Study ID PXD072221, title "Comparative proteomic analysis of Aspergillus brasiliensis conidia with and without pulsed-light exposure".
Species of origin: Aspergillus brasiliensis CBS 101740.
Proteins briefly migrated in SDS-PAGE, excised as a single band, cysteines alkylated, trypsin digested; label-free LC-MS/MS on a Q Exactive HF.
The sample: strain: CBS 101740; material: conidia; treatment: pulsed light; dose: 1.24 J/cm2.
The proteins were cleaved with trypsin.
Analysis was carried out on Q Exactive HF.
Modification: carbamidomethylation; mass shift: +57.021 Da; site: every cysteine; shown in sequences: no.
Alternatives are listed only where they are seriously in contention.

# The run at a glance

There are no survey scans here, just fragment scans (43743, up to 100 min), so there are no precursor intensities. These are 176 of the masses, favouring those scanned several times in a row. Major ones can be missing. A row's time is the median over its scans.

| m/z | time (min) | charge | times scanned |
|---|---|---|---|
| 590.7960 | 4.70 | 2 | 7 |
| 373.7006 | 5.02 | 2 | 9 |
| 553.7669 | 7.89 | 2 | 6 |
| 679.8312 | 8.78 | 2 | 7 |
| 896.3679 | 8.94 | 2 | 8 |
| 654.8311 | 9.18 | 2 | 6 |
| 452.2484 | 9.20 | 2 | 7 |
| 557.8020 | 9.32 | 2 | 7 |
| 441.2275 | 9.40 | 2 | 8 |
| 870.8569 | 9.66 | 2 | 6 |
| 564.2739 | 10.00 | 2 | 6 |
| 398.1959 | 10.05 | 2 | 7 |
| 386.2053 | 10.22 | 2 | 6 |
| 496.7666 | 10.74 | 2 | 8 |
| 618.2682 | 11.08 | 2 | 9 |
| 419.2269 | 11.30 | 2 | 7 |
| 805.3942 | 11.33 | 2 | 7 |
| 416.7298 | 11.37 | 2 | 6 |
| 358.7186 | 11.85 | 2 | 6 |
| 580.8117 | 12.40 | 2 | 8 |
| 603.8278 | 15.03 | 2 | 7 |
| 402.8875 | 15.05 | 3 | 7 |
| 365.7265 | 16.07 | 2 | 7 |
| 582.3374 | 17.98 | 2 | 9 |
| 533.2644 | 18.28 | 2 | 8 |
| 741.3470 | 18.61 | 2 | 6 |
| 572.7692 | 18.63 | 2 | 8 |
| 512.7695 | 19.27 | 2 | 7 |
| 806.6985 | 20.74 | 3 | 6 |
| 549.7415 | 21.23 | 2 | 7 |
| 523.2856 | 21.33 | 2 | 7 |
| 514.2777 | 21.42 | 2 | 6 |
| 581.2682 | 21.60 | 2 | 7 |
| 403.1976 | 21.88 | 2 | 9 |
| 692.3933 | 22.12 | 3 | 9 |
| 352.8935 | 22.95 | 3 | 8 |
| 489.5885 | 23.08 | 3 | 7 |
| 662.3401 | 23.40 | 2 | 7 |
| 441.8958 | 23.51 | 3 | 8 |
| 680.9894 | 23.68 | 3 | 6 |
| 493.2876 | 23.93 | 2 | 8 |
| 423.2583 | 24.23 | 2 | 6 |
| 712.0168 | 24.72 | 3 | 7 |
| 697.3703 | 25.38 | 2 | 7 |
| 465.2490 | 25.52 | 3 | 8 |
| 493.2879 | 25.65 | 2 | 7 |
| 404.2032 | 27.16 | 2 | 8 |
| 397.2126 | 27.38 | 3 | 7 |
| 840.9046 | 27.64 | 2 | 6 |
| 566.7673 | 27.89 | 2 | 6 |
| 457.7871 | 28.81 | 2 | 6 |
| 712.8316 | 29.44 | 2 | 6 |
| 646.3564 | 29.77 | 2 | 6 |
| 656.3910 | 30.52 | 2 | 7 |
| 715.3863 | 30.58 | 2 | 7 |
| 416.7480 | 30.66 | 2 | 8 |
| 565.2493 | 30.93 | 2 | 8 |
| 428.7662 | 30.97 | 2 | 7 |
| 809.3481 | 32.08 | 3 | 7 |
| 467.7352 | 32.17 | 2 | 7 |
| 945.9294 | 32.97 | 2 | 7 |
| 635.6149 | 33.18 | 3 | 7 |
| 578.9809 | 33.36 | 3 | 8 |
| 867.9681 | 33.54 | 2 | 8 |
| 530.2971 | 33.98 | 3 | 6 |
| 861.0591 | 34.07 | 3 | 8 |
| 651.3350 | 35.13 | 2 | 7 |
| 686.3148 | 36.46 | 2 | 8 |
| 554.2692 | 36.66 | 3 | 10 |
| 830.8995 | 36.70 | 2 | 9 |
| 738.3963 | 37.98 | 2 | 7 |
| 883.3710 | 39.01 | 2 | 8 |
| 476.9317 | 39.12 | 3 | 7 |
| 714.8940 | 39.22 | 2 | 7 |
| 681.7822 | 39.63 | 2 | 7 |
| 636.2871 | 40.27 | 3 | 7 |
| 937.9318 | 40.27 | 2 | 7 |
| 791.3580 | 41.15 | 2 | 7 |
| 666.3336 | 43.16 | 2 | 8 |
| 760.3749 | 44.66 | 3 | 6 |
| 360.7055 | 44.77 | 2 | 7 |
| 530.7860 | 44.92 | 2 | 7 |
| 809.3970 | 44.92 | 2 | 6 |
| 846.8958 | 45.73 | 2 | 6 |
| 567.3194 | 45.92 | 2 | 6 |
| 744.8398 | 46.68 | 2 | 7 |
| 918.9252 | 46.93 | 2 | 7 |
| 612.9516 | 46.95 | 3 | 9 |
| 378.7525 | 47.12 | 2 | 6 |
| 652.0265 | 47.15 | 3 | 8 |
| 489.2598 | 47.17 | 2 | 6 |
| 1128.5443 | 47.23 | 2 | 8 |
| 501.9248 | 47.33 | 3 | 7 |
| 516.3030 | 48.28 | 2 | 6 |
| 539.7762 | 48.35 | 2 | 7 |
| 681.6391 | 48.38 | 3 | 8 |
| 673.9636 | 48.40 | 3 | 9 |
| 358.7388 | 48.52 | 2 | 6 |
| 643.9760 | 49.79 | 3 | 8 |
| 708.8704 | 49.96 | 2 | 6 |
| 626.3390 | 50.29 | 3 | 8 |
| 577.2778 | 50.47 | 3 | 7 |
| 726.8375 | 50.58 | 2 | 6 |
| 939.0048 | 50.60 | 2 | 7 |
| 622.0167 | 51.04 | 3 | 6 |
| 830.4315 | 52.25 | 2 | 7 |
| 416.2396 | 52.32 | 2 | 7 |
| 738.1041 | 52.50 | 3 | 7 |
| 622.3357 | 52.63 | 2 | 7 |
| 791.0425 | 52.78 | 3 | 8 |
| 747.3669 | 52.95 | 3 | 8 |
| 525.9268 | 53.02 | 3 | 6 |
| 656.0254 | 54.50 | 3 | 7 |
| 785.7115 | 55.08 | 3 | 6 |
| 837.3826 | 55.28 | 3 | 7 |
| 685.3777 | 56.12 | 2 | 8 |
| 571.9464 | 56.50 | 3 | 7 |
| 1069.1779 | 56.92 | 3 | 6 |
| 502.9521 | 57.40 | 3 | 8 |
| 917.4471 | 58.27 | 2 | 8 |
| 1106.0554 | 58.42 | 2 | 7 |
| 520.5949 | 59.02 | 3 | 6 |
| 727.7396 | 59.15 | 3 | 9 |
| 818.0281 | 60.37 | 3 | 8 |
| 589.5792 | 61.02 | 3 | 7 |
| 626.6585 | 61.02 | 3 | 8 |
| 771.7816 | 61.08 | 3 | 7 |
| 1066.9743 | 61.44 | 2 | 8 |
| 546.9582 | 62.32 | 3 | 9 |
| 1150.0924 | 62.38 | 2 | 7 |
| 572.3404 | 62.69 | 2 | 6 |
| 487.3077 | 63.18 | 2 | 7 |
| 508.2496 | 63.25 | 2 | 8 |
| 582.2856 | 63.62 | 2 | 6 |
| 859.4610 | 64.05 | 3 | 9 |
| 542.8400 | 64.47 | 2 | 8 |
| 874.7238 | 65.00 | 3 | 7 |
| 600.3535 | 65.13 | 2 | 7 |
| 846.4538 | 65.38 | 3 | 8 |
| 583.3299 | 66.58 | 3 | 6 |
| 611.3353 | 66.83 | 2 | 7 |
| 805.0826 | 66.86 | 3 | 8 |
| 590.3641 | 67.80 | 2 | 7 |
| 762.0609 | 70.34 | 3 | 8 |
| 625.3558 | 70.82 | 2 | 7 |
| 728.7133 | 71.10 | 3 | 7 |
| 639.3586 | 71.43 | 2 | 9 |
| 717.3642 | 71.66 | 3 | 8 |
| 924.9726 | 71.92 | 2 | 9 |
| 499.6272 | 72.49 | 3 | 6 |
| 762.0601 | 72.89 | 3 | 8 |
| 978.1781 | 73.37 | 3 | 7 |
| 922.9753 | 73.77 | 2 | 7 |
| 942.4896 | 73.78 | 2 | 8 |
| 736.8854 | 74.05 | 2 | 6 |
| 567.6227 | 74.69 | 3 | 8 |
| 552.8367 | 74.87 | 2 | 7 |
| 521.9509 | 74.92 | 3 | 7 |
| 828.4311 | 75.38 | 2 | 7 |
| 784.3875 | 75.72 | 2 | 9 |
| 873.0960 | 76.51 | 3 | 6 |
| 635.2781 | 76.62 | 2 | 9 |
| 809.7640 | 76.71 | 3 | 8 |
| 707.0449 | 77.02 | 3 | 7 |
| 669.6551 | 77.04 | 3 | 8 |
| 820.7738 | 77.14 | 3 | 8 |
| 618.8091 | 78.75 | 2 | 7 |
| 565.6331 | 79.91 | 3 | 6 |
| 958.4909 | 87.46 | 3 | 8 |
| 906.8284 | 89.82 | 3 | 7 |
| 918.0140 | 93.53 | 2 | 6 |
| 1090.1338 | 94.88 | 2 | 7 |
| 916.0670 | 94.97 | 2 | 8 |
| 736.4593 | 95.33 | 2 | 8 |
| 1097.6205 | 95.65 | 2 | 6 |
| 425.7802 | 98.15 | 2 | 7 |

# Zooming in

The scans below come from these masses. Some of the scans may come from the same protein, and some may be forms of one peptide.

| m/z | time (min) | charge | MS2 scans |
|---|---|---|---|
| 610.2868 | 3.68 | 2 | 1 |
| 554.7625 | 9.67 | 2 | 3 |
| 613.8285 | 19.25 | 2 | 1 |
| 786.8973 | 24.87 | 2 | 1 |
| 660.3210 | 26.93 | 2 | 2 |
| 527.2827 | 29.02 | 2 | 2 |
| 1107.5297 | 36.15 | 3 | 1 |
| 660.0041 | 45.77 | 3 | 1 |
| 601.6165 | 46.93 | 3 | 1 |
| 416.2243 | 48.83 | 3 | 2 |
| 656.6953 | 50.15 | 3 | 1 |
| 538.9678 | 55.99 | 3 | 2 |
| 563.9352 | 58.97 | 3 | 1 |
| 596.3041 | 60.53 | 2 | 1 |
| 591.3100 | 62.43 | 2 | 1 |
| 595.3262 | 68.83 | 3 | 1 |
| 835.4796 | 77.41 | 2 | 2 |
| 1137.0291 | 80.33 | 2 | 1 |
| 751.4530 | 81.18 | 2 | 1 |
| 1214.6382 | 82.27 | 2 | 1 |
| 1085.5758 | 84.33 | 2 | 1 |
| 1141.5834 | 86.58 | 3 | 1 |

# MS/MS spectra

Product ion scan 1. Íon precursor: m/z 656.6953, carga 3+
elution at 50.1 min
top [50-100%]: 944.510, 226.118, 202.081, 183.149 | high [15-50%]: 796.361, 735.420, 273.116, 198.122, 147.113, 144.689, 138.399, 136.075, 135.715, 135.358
Peak identities: 136.075 [immonium Y] | 147.113 [y1] | 198.122 [internal PQ-CO] | 202.081 [b2] | 226.118 [internal PQ] | 273.116 [b3] | 735.420 [y13²⁺] | 944.510 [y8]
Best hit: SNAPQPITITPHYLISSK as its M+1 isotope
Match probability: 0.90

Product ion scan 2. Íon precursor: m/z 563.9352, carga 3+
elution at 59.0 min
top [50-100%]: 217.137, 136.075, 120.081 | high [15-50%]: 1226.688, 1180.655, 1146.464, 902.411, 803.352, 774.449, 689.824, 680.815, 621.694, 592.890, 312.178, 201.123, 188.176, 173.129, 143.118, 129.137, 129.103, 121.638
Peak identities: 120.081 [immonium F] | 173.129 [internal VT-CO] | 201.123 [internal VT] | 217.137 [a2] | 312.178 [y2] | 803.352 [y6] | 902.411 [y7] | 1146.464 [y9]
Best hit: MLVTVDEVFDNDHR
Match probability: 0.90

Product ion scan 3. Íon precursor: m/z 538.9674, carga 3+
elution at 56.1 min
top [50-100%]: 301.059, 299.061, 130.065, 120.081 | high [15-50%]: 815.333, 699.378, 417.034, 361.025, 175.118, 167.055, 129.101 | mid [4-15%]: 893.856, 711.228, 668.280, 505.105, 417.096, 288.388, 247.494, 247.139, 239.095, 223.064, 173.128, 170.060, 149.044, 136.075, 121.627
Peak identities: no assignments
Best hit: no reliable match

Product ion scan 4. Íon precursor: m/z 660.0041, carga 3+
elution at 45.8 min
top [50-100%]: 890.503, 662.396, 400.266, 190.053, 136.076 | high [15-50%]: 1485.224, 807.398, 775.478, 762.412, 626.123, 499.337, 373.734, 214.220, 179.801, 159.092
Peak identities: 136.076 [immonium Y] | 190.053 [b1] | 400.266 [y3] | 499.337 [y4] | 662.396 [y5] | 775.478 [y6] | 890.503 [y7]
Best hit: (ac)-M(ox)ENEKGEIVDLYVPRK
Match probability: 0.90

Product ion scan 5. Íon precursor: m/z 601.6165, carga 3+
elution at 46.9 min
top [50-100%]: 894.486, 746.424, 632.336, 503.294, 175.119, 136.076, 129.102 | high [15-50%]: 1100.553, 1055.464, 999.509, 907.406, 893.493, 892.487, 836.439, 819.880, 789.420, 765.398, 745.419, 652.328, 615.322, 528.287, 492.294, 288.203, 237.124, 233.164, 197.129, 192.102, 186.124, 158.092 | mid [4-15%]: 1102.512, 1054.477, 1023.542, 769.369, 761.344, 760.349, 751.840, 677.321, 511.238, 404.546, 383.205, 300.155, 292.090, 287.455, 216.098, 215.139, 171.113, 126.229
Peak identities: 136.076 [immonium Y] | 158.092 [y1-NH3] | 175.119 [y1] | 237.124 [a2] | 288.203 [y2] | 383.205 [y6²⁺] | 492.294 [y4] | 652.328 [y5] | 760.349 [y13-H2O²⁺] | 765.398 [y6] | 769.369 [y13²⁺] | 819.880 [y14²⁺] | 836.439 [y7] | 999.509 [y8] | 1100.553 [y9]
Best hit: YTGENHTYALCGFIR as its M+1 isotope
Match probability: 0.99

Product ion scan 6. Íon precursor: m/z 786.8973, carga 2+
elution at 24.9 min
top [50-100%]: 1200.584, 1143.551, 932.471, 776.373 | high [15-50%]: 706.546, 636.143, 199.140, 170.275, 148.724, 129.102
Peak identities: 129.102 [y1-H2O] | 776.373 [y7] | 932.471 [y9] | 1143.551 [y11] | 1200.584 [y12]
Best hit: LSATGPNGVSNEEVAK
Match probability: 0.90

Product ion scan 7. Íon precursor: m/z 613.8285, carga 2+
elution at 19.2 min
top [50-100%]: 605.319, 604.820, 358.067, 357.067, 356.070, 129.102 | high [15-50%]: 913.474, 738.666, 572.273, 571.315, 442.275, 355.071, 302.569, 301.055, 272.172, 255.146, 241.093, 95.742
Peak identities: 255.146 [y2-NH3] | 272.172 [y2] | 442.275 [y4] | 571.315 [y5] | 604.820 [prec-H2O²⁺] | 605.319 [prec-NH3²⁺] | 913.474 [y8]
Best hit: QGKDNLEGLPR
Match probability: 0.90

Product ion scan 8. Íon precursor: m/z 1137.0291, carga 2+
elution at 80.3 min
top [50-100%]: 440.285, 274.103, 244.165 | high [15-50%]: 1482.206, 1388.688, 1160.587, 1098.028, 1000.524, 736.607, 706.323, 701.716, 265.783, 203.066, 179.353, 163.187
Peak identities: 203.066 [b2] | 244.165 [y2] | 274.103 [b3] | 440.285 [y4] | 1160.587 [y10] | 1388.688 [y12]
Best hit: SDAYATEFDLEAEEYVPVPK
Match probability: 0.90

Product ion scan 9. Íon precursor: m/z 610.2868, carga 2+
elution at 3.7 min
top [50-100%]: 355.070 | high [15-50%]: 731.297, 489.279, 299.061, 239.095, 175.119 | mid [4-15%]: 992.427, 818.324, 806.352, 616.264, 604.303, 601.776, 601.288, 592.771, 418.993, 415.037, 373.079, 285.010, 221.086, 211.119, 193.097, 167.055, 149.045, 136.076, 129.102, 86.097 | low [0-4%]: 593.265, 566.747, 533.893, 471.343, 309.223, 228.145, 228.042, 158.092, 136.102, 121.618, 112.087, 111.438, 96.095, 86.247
Peak identities: 86.097 [immonium L/I] | 112.087 [immonium R-NH3] | 158.092 [y1-NH3] | 175.119 [y1] | 211.119 [b2-NH3] | 228.145 [b2] | 489.279 [y4] | 601.288 [prec-H2O²⁺] | 601.776 [prec-NH3²⁺] | 604.303 [y5] | 616.264 [b6] | 731.297 [b7] | 806.352 [y7] | 818.324 [b8] | 992.427 [y9]
Best hit: ARGESDDSLNR
Match probability: 0.99

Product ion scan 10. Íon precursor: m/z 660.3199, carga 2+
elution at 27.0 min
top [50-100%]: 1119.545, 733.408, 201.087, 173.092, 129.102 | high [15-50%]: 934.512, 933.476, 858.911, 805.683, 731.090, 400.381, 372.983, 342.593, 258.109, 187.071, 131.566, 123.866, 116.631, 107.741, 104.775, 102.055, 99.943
Peak identities: 102.055 [immonium E] | 129.102 [y1-H2O] | 173.092 [a2] | 187.071 [internal EG] | 201.087 [b2] | 258.109 [b3] | 733.408 [y7] | 933.476 [y9] | 1119.545 [y11]
Best hit: AEGEAESADIISK
Match probability: 0.90

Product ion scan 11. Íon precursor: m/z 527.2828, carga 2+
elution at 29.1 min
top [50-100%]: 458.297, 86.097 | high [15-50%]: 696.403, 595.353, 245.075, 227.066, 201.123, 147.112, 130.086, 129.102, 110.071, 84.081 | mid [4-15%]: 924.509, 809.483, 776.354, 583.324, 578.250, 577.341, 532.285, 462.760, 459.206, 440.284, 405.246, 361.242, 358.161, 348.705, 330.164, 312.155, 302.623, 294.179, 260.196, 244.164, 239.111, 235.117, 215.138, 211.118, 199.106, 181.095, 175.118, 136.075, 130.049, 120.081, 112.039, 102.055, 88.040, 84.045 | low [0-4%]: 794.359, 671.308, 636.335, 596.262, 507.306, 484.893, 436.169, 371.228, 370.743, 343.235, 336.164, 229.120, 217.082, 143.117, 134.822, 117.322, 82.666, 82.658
Peak identities: 84.081 [immonium K-NH3] | 86.097 [immonium L/I] | 88.040 [immonium D] | 102.055 [a1] | 110.071 [immonium H] | 129.102 [y1-H2O] | 130.049 [b1] | 130.086 [y1-NH3] | 147.112 [y1] | 181.095 [internal PT-H2O] | 199.106 [internal PT] | 211.118 [internal TH-CO] | 215.138 [internal IT] | 217.082 [a2] | 227.066 [b2-H2O] | 235.117 [internal HP] | 239.111 [internal TH] | 245.075 [b2] | 260.196 [y2] | 330.164 [a3] | 336.164 [internal THP] | 343.235 [y3-H2O] | 348.705 [y6²⁺] | 358.161 [b3] | 361.242 [y3] | 405.246 [y7²⁺] | 440.284 [y4-H2O] | 458.297 [y4] | 459.206 [b4] | 462.760 [y8²⁺] | 577.341 [y5-H2O] | 578.250 [b5-H2O] | 595.353 [y5] | 596.262 [b5] | 696.403 [y6] | 776.354 [b7-H2O] | 794.359 [b7] | 809.483 [y7] | 924.509 [y8]
Best hit: (ac)-SDITHPTIK
Match probability: 0.99

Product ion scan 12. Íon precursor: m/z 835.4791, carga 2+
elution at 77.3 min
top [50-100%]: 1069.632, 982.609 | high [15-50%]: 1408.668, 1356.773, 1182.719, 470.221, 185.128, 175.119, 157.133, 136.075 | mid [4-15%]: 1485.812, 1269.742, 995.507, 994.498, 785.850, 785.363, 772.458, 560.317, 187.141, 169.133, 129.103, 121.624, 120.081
Peak identities: 157.133 [a2] | 175.119 [y1] | 185.128 [b2] | 470.221 [b5-H2O] | 560.317 [y5] | 772.458 [y7] | 982.609 [y9] | 1069.632 [y10] | 1182.719 [y11] | 1269.742 [y12] | 1356.773 [y13] | 1485.812 [y14]
Best hit: ALESSISPIVILASNR
Match probability: 0.99

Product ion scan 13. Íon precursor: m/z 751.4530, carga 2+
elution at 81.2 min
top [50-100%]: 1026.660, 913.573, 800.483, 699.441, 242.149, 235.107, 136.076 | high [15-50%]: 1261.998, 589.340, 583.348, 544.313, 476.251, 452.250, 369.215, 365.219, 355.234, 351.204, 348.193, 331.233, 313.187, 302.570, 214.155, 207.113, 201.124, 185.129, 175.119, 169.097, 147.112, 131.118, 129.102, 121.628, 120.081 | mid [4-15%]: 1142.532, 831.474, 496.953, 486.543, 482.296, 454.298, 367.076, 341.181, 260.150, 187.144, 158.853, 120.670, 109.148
Peak identities: 129.102 [y1-H2O] | 136.076 [immonium Y] | 147.112 [y1] | 169.097 [internal PA] | 185.129 [internal AL] | 201.124 [y2-NH3] | 207.113 [a2] | 214.155 [internal LQ-CO] | 235.107 [b2] | 242.149 [internal LQ] | 313.187 [internal ALQ] | 331.233 [y3] | 348.193 [b3] | 355.234 [internal LQL] | 369.215 [internal PASI] | 476.251 [b4] | 482.296 [internal PASIL] | 589.340 [b5] | 699.441 [y7] | 800.483 [y8] | 913.573 [y9] | 1026.660 [y10]
Best hit: YALQLLTPASILAK
Match probability: 0.99

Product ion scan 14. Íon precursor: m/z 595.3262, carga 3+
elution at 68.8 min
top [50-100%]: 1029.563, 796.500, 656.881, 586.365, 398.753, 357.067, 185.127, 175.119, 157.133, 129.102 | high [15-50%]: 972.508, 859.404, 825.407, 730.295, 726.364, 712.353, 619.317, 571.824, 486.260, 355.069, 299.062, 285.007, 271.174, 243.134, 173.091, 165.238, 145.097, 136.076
Peak identities: 175.119 [y1] | 398.753 [y7²⁺] | 486.260 [b4] | 586.365 [y5] | 712.353 [b6] | 796.500 [y7] | 859.404 [b7]
Best hit: KLEDPEFEPLAQLVR
Match probability: 0.90

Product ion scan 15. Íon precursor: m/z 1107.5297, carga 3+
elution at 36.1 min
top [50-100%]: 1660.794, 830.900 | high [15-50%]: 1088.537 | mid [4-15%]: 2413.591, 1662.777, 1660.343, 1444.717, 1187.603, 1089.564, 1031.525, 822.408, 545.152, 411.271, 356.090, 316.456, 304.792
Peak identities: 830.900 [b16²⁺] | 1660.794 [b16]
Best hit: (ac)-M(ox)TVAAPPVAPVHENGMNGGAPGHHVNTM(ox)SLPR
Match probability: 0.25
Alternatives: (ac)-MTVAAPPVAPVHENGM(ox)NGGAPGHHVNTM(ox)SLPR [0.25]; (ac)-M(ox)TVAAPPVAPVHENGM(ox)NGGAPGHHVNTMSLPR [0.10]; anything else [0.40]

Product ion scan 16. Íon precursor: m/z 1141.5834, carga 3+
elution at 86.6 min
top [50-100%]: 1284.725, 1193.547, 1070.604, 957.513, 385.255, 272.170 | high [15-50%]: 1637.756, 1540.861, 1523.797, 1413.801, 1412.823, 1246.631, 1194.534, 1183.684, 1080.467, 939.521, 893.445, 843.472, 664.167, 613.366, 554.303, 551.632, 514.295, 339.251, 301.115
Peak identities: no assignments
Best hit: no reliable match

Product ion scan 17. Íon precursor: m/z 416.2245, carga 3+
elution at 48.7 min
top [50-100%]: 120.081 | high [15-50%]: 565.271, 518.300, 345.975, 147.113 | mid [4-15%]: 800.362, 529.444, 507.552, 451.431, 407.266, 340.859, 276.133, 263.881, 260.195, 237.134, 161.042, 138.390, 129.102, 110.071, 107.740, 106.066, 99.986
Peak identities: 110.071 [immonium H] | 120.081 [immonium F] | 129.102 [y1-H2O] | 147.113 [y1] | 237.134 [b2] | 260.195 [y2] | 276.133 [internal FQ] | 407.266 [y3] | 518.300 [y4-NH3] | 565.271 [b6]
Best hit: VHVGDGFQFLK
Match probability: 0.99

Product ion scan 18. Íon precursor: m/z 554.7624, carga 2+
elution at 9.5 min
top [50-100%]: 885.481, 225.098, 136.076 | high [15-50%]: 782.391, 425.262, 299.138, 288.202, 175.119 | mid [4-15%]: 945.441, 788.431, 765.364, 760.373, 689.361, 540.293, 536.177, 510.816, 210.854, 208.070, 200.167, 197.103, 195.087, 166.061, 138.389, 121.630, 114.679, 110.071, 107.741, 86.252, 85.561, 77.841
Peak identities: 110.071 [immonium H] | 136.076 [immonium Y] | 175.119 [y1] | 299.138 [a2] | 425.262 [y3] | 540.293 [y4] | 765.364 [y6-NH3] | 782.391 [y6]
Best hit: YYNQDIHR
Match probability: 0.99

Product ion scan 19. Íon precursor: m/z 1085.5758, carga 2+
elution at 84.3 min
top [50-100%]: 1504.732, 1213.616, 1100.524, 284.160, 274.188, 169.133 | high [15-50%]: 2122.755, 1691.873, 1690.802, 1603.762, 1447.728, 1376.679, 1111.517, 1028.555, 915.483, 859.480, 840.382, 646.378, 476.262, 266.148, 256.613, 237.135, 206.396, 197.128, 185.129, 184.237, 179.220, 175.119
Peak identities: 169.133 [internal VP-CO] | 175.119 [y1] | 185.129 [b2] | 197.128 [internal VP] | 266.148 [internal PVS-H2O] | 274.188 [y2] | 284.160 [internal PVS] | 1100.524 [y9] | 1213.616 [y10] | 1376.679 [y11] | 1447.728 [y12] | 1504.732 [y13]
Best hit: LAVPVSVGAYIFNSSIYDVR
Match probability: 0.90

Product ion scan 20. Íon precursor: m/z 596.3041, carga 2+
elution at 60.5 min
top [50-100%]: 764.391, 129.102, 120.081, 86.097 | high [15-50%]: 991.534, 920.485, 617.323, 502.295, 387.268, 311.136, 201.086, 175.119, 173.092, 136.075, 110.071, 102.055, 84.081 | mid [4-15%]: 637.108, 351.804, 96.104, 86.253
Peak identities: 86.097 [immonium L/I] | 102.055 [a1] | 120.081 [immonium F] | 173.092 [a2] | 175.119 [y1] | 201.086 [b2] | 311.136 [b4-H2O] | 387.268 [y3] | 502.295 [y4] | 617.323 [y5] | 764.391 [y6] | 920.485 [y8] | 991.534 [y9]
Best hit: EAAGVFDDLVR
Match probability: 0.99

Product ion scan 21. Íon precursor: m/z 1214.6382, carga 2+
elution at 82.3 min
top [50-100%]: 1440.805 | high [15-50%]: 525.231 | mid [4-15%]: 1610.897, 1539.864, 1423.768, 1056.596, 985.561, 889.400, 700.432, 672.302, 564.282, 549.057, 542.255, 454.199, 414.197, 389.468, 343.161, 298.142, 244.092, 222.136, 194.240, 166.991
Peak identities: no assignments
Best hit: no confident match

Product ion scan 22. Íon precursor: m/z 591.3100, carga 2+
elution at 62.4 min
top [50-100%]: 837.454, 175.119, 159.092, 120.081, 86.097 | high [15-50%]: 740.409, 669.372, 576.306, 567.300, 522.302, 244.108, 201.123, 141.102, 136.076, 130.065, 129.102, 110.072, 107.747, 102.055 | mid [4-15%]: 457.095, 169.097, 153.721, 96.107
Peak identities: 86.097 [immonium L/I] | 120.081 [immonium F] | 136.076 [immonium Y] | 141.102 [internal PA-CO] | 159.092 [immonium W] | 169.097 [internal PA] | 175.119 [y1] | 244.108 [b2] | 522.302 [y4] | 669.372 [y5] | 740.409 [y6] | 837.454 [y7]
Best hit: WGTPAFYLAR
Match probability: 0.99

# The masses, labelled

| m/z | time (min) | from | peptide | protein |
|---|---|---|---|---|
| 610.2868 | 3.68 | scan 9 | ARGESDDSLNR | 40S ribosomal protein S21 (A0A1L9UMB1) |
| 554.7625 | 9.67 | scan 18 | YYNQDIHR | PABS domain-containing protein (A0A1L9UP84) |
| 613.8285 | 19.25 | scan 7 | QGKDNLEGLPR | Uncharacterized protein (A0A1L9UPS6) |
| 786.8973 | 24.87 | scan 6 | LSATGPNGVSNEEVAK | Actin-related protein 4 (A0A1L9UUU3) |
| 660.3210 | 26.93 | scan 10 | AEGEAESADIISK | Prohibitin (A0A1L9UPT5) |
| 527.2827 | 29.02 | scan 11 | (ac)-SDITHPTIK | PABS domain-containing protein (A0A1L9UP84) |
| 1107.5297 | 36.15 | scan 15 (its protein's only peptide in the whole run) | (ac)-M(ox)TVAAPPVAPVHENGMNGGAPGHHVNTM(ox)SLPR (only a guess) | Uncharacterized protein (A0A1L9UJL3), if the peptide is right (rests on one peptide) |
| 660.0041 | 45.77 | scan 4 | (ac)-M(ox)ENEKGEIVDLYVPRK | 40S ribosomal protein S21 (A0A1L9UMB1) |
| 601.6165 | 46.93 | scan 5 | YTGENHTYALCGFIR as its M+1 isotope | 40S ribosomal protein S21 (A0A1L9UMB1) |
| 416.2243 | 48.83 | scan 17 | VHVGDGFQFLK | PABS domain-containing protein (A0A1L9UP84) |
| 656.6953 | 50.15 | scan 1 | SNAPQPITITPHYLISSK as its M+1 isotope | Actin-related protein 4 (A0A1L9UUU3) |
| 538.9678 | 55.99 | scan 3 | unlabelled | - |
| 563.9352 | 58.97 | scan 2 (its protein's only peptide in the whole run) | MLVTVDEVFDNDHR | GOLD domain-containing protein (A0A1L9UI75) (rests on one peptide) |
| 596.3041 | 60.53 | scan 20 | EAAGVFDDLVR | cystathionine gamma-lyase (A0A1L9UIR6) |
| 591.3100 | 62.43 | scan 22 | WGTPAFYLAR | Actin-related protein 4 (A0A1L9UUU3) |
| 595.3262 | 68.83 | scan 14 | KLEDPEFEPLAQLVR | GYF domain-containing protein (A0A1L9UY81) |
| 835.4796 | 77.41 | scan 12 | ALESSISPIVILASNR | RuvB-like helicase (A0A1L9UH03) |
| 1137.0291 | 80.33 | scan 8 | SDAYATEFDLEAEEYVPVPK | RuvB-like helicase (A0A1L9UH03) |
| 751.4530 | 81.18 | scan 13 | YALQLLTPASILAK | RuvB-like helicase (A0A1L9UH03) |
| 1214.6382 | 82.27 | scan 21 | unlabelled | - |
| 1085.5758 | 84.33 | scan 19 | LAVPVSVGAYIFNSSIYDVR | Prohibitin (A0A1L9UPT5) |
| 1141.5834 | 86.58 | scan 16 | unlabelled | - |

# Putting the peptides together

- Scans 1, 6 and 22: 3 peptides of Actin-related protein 4 (ASPBRDRAFT_116277, A0A1L9UUU3). These scans cover residues 166-175, 234-251 and 303-318 of its 472 residues.
- Scans 4, 5 and 9: 3 peptides of 40S ribosomal protein S21 (ASPBRDRAFT_123495, A0A1L9UMB1). These scans cover residues 1-16 and 45-70 of its 88 residues.
- Scans 8, 12 and 13: 3 peptides of RuvB-like helicase (ASPBRDRAFT_30720, A0A1L9UH03). These scans cover residues 207-226, 319-334 and 406-419 of its 458 residues.
- Scans 10 and 19: 2 peptides of Prohibitin (ASPBRDRAFT_194502, A0A1L9UPT5). These scans cover residues 11-30 and 213-225 of its 279 residues.
- Scans 11, 17 and 18: 3 peptides of PABS domain-containing protein (ASPBRDRAFT_194500, A0A1L9UP84). These scans cover residues 2-10, 144-154 and 271-278 of its 293 residues.